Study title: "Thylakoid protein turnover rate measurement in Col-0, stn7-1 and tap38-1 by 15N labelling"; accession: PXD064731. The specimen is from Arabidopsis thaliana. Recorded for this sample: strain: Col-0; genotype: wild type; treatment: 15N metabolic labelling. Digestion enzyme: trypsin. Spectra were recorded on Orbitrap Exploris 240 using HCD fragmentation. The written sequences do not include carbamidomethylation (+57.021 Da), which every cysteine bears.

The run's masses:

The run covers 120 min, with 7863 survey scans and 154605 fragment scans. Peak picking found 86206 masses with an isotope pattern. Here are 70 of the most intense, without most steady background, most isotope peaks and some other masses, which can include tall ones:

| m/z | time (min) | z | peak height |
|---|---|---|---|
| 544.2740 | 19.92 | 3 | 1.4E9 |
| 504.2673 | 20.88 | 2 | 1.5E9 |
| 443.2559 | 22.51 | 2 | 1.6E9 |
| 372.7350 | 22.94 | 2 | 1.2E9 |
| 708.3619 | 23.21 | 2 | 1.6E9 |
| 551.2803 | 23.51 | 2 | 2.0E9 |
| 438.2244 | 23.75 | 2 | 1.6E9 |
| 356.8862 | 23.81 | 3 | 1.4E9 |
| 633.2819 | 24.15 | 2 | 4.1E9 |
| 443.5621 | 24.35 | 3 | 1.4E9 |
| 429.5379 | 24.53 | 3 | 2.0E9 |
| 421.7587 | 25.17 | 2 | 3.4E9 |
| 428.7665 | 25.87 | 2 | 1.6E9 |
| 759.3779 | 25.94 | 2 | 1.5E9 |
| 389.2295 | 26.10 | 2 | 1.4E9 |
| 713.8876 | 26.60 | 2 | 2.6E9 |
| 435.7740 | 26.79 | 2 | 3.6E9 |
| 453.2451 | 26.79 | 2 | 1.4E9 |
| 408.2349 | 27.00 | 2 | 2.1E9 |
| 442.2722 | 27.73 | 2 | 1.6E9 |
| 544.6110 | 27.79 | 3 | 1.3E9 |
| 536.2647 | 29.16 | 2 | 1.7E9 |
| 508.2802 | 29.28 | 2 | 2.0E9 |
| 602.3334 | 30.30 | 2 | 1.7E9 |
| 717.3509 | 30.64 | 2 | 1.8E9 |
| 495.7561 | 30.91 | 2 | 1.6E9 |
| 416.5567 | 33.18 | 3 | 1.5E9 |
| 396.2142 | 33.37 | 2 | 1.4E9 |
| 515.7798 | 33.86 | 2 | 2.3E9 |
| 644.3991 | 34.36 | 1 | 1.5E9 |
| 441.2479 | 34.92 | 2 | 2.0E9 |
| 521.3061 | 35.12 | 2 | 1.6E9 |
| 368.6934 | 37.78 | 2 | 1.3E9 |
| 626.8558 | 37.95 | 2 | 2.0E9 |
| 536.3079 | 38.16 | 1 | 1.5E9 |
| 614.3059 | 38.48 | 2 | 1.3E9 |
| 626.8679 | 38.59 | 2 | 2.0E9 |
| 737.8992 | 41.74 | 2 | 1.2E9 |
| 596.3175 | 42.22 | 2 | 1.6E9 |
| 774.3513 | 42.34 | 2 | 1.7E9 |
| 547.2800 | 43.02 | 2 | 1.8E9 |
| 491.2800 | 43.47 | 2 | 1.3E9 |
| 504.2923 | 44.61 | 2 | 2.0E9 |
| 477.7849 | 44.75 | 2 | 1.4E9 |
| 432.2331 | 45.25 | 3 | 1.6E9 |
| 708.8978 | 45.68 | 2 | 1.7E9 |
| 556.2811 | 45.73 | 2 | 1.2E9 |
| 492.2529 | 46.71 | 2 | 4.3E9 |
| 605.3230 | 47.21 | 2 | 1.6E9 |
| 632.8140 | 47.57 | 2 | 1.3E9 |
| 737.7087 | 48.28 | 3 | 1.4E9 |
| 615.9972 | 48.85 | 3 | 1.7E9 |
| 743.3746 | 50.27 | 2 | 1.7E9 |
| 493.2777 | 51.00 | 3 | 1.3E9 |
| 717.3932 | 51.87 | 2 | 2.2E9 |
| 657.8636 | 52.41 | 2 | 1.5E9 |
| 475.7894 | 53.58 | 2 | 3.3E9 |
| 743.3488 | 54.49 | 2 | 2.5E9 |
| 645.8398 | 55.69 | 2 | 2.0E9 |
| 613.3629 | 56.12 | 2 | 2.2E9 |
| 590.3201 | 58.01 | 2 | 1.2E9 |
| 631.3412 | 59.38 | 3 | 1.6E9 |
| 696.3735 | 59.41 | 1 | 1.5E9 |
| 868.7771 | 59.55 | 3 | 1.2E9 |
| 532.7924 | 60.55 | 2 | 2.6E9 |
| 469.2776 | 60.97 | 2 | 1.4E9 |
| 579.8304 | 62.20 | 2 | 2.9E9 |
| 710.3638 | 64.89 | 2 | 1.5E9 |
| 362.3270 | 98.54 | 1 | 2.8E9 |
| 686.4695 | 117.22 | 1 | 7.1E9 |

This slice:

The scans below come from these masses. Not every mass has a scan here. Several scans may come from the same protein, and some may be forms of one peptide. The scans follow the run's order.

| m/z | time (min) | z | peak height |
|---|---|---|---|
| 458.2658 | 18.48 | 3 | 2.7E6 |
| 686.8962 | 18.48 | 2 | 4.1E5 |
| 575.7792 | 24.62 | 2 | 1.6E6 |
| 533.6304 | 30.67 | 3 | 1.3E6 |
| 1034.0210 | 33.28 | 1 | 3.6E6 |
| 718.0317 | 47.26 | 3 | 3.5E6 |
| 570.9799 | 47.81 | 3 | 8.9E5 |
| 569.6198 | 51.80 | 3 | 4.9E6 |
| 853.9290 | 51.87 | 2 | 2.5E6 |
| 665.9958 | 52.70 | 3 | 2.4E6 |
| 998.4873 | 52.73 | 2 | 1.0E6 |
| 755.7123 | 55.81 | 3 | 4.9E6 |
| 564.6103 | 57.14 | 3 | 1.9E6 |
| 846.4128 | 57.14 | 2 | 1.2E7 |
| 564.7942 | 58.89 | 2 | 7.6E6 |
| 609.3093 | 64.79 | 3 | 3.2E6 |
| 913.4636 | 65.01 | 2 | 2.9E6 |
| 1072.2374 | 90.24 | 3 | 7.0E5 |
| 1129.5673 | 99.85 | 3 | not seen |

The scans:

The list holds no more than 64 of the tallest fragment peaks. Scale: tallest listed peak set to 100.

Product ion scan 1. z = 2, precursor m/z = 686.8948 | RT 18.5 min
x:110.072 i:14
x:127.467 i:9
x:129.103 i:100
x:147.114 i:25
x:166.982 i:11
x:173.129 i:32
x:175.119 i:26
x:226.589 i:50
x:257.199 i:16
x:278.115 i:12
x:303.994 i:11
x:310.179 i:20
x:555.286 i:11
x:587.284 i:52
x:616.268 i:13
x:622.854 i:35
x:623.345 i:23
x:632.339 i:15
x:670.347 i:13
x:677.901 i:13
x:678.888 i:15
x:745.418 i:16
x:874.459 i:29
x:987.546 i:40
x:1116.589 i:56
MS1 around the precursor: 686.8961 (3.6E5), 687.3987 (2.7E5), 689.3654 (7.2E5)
What each peak is:
y1+	175.119
y5+	632.339
y6+	745.418
y7+	874.459
y8+	987.546
y9+	1116.589
y10++	622.854
b2+	257.199
parent-H2O++	677.901
First choice: KKEIELQVTER
Conf.: confident
From: Chaperone protein ClpC1, chloroplastic (CLPC1, Q9FI56)

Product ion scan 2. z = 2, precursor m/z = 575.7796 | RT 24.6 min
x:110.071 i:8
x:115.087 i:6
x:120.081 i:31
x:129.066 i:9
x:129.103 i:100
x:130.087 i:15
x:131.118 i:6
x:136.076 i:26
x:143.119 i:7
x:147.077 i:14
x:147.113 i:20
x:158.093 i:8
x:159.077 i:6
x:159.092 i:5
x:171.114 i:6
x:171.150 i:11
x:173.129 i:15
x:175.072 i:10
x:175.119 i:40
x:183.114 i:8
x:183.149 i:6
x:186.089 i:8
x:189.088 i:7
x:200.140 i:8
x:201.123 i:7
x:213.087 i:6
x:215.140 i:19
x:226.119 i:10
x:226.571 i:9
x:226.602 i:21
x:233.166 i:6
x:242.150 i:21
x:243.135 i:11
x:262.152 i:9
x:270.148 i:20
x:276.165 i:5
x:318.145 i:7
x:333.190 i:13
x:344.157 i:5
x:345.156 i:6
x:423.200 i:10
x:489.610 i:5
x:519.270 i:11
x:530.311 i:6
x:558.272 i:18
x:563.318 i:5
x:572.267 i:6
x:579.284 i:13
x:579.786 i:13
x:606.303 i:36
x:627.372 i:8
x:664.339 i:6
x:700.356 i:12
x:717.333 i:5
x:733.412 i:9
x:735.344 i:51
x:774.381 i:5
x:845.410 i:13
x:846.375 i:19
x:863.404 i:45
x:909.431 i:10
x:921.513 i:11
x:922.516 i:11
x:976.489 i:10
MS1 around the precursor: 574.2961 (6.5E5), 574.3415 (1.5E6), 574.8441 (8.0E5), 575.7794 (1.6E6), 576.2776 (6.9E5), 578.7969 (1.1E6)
What each peak is:
y1+	175.119
y2+	262.152
y3+	333.190
y4+	519.270
y5+	606.303
y6+	735.344
y7+	863.404
y8+	976.489
b2+	175.072
y1-NH3+	158.093
y6-H2O+	717.333
y7-NH3+	846.375
y7-H2O++	423.200
b3-H2O+	270.148
a2+	147.077
int(SWA)	345.156
immonium W	159.092
First choice: SSLQESWASR
Conf.: confident
From: Uncharacterized protein AT5g10730 (At5g10730, Q9FT59)

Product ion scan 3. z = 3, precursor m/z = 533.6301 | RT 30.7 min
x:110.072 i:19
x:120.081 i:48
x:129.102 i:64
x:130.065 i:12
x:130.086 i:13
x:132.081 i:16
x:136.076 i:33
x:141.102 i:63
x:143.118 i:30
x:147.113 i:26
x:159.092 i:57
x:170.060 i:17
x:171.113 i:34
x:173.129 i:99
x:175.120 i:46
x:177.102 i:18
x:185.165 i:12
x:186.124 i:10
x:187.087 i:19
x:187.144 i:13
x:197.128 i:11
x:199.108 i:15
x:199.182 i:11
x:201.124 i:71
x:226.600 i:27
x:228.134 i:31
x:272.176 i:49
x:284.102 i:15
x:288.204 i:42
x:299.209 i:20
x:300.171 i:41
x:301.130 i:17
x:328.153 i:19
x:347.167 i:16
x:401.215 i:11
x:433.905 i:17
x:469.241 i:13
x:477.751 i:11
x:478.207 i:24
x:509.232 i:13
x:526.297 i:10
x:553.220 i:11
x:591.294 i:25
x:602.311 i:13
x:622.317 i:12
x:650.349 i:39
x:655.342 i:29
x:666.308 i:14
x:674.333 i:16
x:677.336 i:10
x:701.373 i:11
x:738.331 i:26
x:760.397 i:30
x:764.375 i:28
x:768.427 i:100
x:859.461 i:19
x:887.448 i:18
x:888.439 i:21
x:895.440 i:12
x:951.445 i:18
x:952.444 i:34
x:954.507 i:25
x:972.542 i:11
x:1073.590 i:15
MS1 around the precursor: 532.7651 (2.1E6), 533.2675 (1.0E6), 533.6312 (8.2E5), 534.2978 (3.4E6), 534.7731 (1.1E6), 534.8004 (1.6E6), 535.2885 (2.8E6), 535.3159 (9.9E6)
What each peak is:
y1+	175.120
y3+	401.215
y7+	760.397
y8+	859.461
y9+	972.542
y10+	1073.590
y12++	650.349
y12+++	433.905
b2+	201.124
b5+	526.297
y6-H2O+	655.342
a2+	173.129
int(PET)	328.153
First choice: SIVPETLVSSGKPER
Conf.: confident
From: DUF7725 domain-containing protein (Q9FJC2)
Apparently also in the isolation window: IGGVM(ox)IMGDR/2 at m/z 532.77, with b2+ 171.113, b3+ 228.134, y3+ 347.167, y4+ 478.207, y5+ 591.294, y6+ 738.331, y9+ 951.445

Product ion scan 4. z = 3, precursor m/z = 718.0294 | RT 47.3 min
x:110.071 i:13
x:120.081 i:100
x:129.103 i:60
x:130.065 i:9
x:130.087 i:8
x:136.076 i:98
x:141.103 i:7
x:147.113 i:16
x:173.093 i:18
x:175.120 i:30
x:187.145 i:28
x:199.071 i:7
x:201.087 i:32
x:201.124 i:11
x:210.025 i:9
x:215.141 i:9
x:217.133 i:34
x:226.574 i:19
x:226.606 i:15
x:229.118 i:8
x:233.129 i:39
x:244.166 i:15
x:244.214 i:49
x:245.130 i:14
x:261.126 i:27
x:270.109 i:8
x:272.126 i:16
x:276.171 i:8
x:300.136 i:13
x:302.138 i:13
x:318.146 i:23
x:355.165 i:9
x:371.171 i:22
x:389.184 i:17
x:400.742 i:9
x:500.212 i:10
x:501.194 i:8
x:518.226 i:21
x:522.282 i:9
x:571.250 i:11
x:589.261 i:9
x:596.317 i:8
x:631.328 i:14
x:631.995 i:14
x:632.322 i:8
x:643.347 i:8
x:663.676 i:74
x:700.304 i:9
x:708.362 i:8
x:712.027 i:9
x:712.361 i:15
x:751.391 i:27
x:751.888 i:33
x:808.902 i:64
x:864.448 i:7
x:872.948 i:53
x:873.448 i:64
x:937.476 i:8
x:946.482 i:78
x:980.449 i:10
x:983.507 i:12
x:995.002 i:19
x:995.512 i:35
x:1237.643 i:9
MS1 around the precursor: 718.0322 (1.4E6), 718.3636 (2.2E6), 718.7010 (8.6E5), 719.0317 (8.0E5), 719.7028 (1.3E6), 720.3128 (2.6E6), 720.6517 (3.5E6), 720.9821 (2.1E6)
What each peak is:
y1+	175.120
y6++	400.742
y8++	522.282
y10++	643.347
y12++	751.391
y13++	808.902
y14++	872.948
y15++	946.482
y15+++	631.328
y16++	995.002
y16+++	663.676
b2+	261.126
y14-NH3++	864.448
y15-H2O++	937.476
a2+	233.129
parent-H2O+++	712.027
parent-NH3+++	712.361
int(PF-CO)	217.133
int(PF)	245.130
int(FK)	276.171
immonium F	120.081
immonium Y	136.076
y12++ 13C	751.888
y14++ 13C	873.448
y16++ 13C	995.512
First choice: YPFKDSEIENELNELRR
Conf.: confident
From: Membrane-associated protein VIPP1, chloroplastic (VIPP1, O80796)

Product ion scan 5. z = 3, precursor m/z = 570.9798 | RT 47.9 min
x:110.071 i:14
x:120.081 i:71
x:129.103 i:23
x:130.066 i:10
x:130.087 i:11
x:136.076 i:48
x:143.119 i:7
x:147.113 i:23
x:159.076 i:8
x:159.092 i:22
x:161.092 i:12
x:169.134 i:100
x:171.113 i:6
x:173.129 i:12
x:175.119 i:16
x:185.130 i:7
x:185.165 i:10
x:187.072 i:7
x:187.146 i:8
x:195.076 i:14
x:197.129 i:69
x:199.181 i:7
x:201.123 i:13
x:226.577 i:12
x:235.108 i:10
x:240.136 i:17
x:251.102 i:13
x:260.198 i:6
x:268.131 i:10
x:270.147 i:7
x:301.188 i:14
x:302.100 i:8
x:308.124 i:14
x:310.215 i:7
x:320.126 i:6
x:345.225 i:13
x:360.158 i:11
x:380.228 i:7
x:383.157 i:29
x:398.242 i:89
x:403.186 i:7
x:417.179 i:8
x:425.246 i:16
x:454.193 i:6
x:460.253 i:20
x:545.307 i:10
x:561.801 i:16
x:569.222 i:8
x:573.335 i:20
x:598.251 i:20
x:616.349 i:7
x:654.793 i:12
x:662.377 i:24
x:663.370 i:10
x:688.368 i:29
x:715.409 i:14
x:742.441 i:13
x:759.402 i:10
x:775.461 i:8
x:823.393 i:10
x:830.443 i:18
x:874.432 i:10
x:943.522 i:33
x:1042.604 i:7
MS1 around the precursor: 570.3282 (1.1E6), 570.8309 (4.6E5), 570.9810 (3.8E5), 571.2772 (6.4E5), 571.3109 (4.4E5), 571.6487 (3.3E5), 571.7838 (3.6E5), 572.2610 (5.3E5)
What each peak is:
y1+	147.113
y2+	260.198
y3++	187.146
y6+	662.377
y7+	775.461
b2+	201.123
b7+	823.393
y1-H2O+	129.103
y1-NH3+	130.087
b7-H2O++	403.186
a2+	173.129
immonium H	110.071
immonium W	159.092
First choice: VTWHQGNLLSSDLLK
Conf.: probable
From: Uncharacterized protein AT5g10730 (At5g10730, Q9FT59)

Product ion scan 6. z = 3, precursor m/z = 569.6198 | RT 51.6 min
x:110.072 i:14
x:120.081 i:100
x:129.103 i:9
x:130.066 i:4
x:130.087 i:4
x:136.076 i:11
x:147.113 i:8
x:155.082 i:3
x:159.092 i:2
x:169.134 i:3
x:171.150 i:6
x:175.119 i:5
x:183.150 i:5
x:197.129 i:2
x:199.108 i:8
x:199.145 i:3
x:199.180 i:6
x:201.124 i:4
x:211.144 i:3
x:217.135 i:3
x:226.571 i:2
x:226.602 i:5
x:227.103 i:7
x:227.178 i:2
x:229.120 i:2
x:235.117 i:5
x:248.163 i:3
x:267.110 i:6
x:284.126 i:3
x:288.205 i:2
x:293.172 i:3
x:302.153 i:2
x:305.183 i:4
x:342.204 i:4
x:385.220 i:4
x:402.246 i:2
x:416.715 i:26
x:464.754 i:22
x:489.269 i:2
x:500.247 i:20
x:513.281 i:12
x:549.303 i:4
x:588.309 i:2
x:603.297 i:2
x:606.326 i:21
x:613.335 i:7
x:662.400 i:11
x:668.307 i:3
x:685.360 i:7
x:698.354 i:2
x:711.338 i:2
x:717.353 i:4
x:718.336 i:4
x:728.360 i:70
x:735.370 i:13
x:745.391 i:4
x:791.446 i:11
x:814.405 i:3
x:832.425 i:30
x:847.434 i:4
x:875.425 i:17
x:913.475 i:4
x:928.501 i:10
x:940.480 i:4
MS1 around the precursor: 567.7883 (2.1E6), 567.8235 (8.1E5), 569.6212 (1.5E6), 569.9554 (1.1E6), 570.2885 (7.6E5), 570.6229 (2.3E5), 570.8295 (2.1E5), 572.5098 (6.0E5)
What each peak is:
y1+	147.113
y2+	248.163
y3+	305.183
y5+	549.303
y6+	606.326
y7+	735.370
y8+	832.425
y8++	416.715
b3+	385.220
b4+	500.247
b5+	613.335
b6+	728.360
b7+	875.425
y1-H2O+	129.103
y1-NH3+	130.087
y7-H2O+	717.353
y7-NH3+	718.336
y8-H2O+	814.405
b6-NH3+	711.338
a7+	847.434
int(GP)	155.082
int(PE-CO)	199.108
int(LD-CO)	201.124
int(PE)	227.103
int(LD)	229.120
int(PEG)	284.126
int(GPF)	302.153
immonium F	120.081
First choice: RLDDIDFPEGPFGTK
Conf.: confident
From: Cytochrome c oxidase subunit 5b-1, mitochondrial (COX5B-1, Q9LW15)

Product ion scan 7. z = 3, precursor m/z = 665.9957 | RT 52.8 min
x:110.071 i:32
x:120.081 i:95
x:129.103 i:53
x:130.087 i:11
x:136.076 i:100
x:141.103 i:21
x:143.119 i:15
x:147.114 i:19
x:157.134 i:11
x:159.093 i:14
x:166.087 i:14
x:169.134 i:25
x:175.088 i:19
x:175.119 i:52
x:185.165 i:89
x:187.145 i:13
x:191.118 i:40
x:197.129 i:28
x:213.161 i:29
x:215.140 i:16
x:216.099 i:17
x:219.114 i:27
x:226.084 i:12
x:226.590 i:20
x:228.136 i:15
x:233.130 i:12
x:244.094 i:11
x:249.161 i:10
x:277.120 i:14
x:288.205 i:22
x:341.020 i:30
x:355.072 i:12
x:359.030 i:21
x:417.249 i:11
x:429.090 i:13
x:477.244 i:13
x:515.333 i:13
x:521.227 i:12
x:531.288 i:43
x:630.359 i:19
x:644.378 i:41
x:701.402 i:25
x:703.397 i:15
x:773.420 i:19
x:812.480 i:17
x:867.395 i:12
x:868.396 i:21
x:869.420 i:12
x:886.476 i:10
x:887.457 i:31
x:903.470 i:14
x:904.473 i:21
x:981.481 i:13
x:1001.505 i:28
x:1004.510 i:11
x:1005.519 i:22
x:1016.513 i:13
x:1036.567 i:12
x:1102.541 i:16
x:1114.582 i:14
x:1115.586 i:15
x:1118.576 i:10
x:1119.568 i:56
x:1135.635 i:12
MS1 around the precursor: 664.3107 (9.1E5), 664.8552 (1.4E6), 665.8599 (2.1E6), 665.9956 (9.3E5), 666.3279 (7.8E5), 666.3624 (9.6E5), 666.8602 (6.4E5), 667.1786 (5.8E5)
What each peak is:
y1+	175.119
y2+	288.205
y3+	417.249
y4+	531.288
y5+	644.378
y6+	773.420
y7+	887.457
y8+	1016.513
b7+	867.395
a2+	233.130
immonium F	120.081
immonium Y	136.076
First choice: YPFKDSEIENELNELR
Conf.: confident
From: Membrane-associated protein VIPP1, chloroplastic (VIPP1, O80796)

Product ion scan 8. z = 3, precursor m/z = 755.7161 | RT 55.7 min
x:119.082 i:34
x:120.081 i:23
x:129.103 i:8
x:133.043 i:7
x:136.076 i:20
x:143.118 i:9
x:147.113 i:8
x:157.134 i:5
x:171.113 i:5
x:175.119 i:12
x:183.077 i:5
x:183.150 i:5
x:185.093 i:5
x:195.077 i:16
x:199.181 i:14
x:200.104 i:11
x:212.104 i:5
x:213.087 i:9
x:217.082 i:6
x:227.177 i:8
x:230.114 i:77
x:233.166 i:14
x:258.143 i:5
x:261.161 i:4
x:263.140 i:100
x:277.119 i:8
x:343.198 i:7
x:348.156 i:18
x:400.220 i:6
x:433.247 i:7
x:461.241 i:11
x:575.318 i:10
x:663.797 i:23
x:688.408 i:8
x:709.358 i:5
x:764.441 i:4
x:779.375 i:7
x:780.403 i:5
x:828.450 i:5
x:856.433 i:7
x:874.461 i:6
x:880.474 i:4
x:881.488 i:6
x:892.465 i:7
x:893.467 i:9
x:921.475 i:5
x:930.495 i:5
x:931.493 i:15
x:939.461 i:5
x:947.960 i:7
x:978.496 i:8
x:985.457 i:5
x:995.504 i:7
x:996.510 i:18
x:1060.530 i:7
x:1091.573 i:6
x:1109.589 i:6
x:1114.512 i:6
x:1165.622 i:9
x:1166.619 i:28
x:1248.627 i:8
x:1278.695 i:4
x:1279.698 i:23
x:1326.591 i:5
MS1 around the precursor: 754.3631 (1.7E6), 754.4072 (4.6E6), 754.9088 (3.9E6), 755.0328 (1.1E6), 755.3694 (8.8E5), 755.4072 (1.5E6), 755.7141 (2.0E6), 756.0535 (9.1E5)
What each peak is:
y1+	175.119
y5+	575.318
y6+	688.408
y8+	874.461
y9+	931.493
y10+	1060.530
y18++	947.960
b2+	227.177
y7-H2O++	400.220
y18-NH3++	939.461
a2+	199.181
immonium Y	136.076
First choice: LIGSPPGYVGYTEGGQ(deam)LTEAVR
Conf.: probable
From: Chaperone protein ClpC1, chloroplastic (CLPC1, Q9FI56) (or a close relative)

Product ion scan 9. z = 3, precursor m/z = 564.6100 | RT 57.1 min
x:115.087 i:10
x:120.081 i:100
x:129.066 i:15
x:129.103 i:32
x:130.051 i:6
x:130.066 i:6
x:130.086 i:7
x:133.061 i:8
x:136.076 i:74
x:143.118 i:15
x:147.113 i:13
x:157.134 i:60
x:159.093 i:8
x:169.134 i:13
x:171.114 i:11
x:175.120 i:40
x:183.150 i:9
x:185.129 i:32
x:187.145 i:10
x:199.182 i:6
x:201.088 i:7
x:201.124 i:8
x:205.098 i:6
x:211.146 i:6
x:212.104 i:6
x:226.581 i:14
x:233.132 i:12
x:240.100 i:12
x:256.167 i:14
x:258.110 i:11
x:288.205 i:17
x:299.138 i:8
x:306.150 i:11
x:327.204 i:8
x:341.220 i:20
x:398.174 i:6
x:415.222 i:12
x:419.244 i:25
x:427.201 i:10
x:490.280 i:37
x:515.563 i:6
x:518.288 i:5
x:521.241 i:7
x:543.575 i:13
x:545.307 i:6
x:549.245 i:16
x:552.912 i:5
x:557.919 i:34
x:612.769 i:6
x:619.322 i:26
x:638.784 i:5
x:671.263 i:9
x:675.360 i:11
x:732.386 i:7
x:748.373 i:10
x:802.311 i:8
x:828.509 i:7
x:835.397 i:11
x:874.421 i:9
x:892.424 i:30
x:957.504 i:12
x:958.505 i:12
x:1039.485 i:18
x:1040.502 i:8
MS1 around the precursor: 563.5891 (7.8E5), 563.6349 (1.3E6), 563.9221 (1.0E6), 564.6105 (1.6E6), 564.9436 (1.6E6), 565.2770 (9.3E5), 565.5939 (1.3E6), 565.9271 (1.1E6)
What each peak is:
y1+	175.120
y2+	288.205
y3+	419.244
y4+	490.280
y5+	619.322
y6+	748.373
y7+	835.397
y8+	892.424
y9+	1039.485
b2+	185.129
b3+	256.167
b4+	327.204
y8-H2O+	874.421
a2+	157.134
int(EA)	201.088
int(FG)	205.098
int(AYY)	398.174
immonium F	120.081
immonium Y	136.076
First choice: ALAAYYFGSEEAMIR
Conf.: confident
From: Chaperone protein ClpC1, chloroplastic (CLPC1, Q9FI56) (or a close relative)

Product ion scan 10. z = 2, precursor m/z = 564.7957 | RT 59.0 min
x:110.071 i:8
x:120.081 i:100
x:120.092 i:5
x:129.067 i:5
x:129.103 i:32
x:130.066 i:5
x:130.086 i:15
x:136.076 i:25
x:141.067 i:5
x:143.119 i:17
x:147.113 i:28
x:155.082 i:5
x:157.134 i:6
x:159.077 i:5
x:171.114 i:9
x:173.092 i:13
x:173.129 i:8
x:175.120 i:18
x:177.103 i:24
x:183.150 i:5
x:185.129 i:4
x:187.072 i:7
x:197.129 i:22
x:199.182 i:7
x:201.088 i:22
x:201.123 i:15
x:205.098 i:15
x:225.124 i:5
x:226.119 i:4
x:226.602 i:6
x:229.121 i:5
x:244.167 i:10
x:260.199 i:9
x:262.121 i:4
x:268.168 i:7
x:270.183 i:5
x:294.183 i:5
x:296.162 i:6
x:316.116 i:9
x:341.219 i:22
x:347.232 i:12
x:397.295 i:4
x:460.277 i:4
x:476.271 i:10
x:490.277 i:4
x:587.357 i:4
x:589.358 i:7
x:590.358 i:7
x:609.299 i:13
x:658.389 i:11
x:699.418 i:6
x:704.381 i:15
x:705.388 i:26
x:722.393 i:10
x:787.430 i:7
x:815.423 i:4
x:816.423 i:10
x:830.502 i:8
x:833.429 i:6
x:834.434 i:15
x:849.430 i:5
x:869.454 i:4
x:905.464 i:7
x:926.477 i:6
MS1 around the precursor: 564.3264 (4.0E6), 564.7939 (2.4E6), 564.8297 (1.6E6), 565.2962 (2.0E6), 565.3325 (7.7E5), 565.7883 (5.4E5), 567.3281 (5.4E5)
What each peak is: none
First choice: none found

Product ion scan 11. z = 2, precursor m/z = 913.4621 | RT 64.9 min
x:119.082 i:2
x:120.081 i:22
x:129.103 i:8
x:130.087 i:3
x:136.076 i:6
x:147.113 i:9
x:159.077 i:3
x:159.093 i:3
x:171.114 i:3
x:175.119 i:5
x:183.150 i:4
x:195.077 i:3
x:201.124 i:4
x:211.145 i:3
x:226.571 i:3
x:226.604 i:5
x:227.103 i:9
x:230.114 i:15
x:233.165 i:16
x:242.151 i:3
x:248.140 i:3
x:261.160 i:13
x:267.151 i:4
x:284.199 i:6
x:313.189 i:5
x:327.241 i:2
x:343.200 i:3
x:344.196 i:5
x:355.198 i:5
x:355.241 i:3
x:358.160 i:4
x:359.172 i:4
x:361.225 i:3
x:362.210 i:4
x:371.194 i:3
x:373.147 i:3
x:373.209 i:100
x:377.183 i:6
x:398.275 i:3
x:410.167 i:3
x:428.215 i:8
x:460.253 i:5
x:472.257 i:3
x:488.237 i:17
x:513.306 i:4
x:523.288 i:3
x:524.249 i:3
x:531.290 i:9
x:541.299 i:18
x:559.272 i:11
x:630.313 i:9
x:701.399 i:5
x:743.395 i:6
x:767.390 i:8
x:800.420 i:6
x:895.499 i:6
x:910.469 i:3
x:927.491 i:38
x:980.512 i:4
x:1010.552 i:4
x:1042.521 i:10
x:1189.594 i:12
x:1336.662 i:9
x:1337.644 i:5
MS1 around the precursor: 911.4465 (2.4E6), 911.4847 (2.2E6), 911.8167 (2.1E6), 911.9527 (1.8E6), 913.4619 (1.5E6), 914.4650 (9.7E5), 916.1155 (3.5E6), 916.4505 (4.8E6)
What each peak is:
y1+	147.113
y4+	460.253
y5+	531.290
y7+	701.399
y9+	927.491
y10+	1042.521
y11+	1189.594
y12+	1336.662
b2+	261.160
b3+	362.210
y1-H2O+	129.103
y1-NH3+	130.087
y9-NH3+	910.469
b3-H2O+	344.196
b4-H2O+	472.257
a2+	233.165
int(GIA)	242.151
int(FTQ-H2O)	359.172
int(EGIA)	371.194
int(FTQ)	377.183
int(FTQF)	524.249
immonium F	120.081
First choice: IFTQFFDPEGIANAQK
Conf.: confident
From: hypothetical protein (AT9943_LOCUS2847, A0A7G2DZ50)

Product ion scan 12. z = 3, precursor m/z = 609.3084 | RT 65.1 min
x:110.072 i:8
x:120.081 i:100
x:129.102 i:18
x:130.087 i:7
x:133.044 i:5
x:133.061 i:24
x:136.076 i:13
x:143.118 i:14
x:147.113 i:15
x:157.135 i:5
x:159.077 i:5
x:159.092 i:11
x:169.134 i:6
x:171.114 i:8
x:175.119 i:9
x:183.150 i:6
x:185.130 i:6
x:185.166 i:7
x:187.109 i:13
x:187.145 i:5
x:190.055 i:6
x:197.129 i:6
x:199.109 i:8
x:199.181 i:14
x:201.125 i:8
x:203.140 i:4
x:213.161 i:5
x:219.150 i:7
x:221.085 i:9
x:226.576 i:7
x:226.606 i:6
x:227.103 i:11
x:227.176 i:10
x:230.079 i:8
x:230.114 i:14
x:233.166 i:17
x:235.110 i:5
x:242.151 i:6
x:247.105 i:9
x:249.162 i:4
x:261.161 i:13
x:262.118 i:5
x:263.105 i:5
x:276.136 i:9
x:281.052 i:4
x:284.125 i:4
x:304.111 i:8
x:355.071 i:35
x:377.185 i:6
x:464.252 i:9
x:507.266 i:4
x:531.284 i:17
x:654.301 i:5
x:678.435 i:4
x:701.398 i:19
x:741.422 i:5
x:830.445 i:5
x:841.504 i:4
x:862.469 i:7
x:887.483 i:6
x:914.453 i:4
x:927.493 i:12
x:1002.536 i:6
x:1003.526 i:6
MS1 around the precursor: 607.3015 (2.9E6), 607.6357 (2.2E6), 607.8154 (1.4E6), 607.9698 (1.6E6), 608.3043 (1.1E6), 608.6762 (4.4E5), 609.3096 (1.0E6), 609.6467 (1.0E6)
The same neutral mass as scan 11, at another charge and at about the same time. Shared peaks include scan 11's b2+, y1+, y7+ and y9+.
What each peak is:
y1+	147.113
y7+	701.398
y8+	830.445
y9+	927.493
y9++	464.252
b2+	261.161
y1-H2O+	129.102
y1-NH3+	130.087
a2+	233.166
int(GIA)	242.151
int(PEG)	284.125
int(FTQ)	377.185
immonium F	120.081
First choice: IFTQFFDPEGIANAQK
Conf.: probable
From: hypothetical protein (AT9943_LOCUS2847, A0A7G2DZ50)

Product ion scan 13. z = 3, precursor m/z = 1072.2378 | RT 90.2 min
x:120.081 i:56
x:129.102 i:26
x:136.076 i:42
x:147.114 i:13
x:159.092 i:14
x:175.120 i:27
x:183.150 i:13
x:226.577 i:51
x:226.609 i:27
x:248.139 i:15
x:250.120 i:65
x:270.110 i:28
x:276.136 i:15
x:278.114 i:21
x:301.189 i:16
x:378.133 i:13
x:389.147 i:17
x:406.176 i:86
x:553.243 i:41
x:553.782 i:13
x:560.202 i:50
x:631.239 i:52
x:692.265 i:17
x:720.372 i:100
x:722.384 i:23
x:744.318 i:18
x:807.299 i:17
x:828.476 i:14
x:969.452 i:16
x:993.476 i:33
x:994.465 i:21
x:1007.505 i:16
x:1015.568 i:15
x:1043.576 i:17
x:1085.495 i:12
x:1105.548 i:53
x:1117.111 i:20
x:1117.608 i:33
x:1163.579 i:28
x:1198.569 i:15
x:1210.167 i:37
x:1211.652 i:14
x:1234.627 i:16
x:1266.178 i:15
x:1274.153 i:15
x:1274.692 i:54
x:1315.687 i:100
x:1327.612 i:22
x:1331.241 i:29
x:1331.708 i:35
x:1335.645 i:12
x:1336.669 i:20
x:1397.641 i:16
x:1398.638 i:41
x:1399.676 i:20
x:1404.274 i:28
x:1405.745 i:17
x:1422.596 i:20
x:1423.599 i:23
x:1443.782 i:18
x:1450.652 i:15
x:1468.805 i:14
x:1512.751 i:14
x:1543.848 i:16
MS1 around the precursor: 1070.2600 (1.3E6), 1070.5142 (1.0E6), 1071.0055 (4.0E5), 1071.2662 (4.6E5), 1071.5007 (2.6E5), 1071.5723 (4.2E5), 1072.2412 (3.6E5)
What each peak is:
y1+	175.120
y10+	1105.548
y12+	1315.687
y13+	1443.782
y15++	828.476
y19++	1043.576
y20++	1117.111
y22++	1210.167
y25++	1404.274
b2+	278.114
b3+	406.176
b4+	553.243
b3-NH3+	389.147
a2+	250.120
immonium F	120.081
immonium Y	136.076
y20++ 13C	1117.608
First choice: NYQFLQSVFTIDTLVKPLPPSMAFNVSR at M+2
Conf.: likely
Also possible: NYQFLQ(deam)SVFTIDTLVKPLPPSMAFNVSR at M+1, unlikely
Deamidation and a 13C precursor both add about 1 Da.
From: hypothetical protein (AT9943_LOCUS2847, A0A7G2DZ50)

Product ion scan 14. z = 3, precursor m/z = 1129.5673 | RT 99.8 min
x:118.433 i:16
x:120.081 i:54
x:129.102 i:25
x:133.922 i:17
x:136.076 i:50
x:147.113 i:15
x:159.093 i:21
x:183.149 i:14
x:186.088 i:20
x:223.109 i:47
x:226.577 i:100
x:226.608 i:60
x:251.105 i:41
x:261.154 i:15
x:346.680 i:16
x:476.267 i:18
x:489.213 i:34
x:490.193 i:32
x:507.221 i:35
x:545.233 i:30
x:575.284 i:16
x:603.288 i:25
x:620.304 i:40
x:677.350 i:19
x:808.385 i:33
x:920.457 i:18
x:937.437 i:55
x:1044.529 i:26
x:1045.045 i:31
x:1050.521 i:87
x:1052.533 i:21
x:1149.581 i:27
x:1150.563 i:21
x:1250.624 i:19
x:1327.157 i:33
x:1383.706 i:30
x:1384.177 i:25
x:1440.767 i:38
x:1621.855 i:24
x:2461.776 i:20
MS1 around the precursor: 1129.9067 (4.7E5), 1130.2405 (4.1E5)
What each peak is:
y1+	147.113
y4+	476.267
y6+	677.350
y7+	808.385
y8+	937.437
y9+	1050.521
y10+	1149.581
y10++	575.284
y11+	1250.624
y18++	1044.529
y23++	1327.157
y24++	1383.706
b2+	251.105
b5+	507.221
b6+	620.304
y1-H2O+	129.102
b5-H2O+	489.213
b5-NH3+	490.193
b6-NH3+	603.288
a2+	223.109
int(AN)	186.088
immonium F	120.081
immonium Y	136.076
First choice: SYANALISSFEDPEKILEQTVIEMNSDLTK at M+1
Conf.: probable
From: Membrane-associated protein VIPP1, chloroplastic (VIPP1, O80796)

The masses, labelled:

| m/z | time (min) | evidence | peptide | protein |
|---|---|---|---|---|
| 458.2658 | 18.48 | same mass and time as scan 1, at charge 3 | KKEIELQVTER | CLPC1 |
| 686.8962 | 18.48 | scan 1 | KKEIELQVTER | CLPC1 |
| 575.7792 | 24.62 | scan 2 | SSLQESWASR | Uncharacterized protein AT5g10730 (Q9FT59) |
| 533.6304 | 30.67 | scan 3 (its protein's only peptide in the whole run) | SIVPETLVSSGKPER | DUF7725 domain-containing protein (Q9FJC2) (rests on one peptide) |
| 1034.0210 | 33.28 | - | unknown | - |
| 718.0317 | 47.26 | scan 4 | YPFKDSEIENELNELRR | VIPP1 |
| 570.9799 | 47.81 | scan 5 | VTWHQGNLLSSDLLK | Uncharacterized protein AT5g10730 (Q9FT59) |
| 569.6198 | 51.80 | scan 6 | RLDDIDFPEGPFGTK | COX5B-1 |
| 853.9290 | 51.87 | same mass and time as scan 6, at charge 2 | RLDDIDFPEGPFGTK | COX5B-1 |
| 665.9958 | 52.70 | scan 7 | YPFKDSEIENELNELR | VIPP1 |
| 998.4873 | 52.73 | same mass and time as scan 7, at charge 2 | YPFKDSEIENELNELR | VIPP1 |
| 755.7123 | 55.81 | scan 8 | LIGSPPGYVGYTEGGQ(deam)LTEAVR | CLPC1 (or a close relative) |
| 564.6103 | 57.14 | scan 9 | ALAAYYFGSEEAMIR | CLPC1 (or a close relative) |
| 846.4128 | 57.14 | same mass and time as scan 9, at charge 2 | ALAAYYFGSEEAMIR | CLPC1 (or a close relative) |
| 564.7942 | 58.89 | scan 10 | unknown | - |
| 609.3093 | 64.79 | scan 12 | IFTQFFDPEGIANAQK | hypothetical protein (A0A7G2DZ50) |
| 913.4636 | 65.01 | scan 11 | IFTQFFDPEGIANAQK | hypothetical protein (A0A7G2DZ50) |
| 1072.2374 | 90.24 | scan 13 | NYQFLQSVFTIDTLVKPLPPSMAFNVSR at M+2 (uncertain) | hypothetical protein (A0A7G2DZ50) |
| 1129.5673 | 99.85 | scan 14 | SYANALISSFEDPEKILEQTVIEMNSDLTK at M+1 | VIPP1 |

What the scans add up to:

- Scans 1, 8 and 9: 3 peptides of Chaperone protein ClpC1, chloroplastic (CLPC1, Q9FI56). These scans cover residues 657-671, 686-707 and 839-849 of its 929 residues. 2 of the peptides could also come from a close relative.
- Scans 2 and 5: 2 peptides of Uncharacterized protein AT5g10730 (At5g10730, Q9FT59). These scans cover residues 106-130 of its 301 residues.
- Scans 4, 7 and 14: 3 peptides of Membrane-associated protein VIPP1, chloroplastic (VIPP1, O80796). These scans cover residues 84-113 and 309-325 of its 330 residues.
- Scans 11, 12 and 13: 2 peptides of hypothetical protein (AT9943_LOCUS2847, A0A7G2DZ50). These scans cover residues 74-101 and 109-124 of its 481 residues.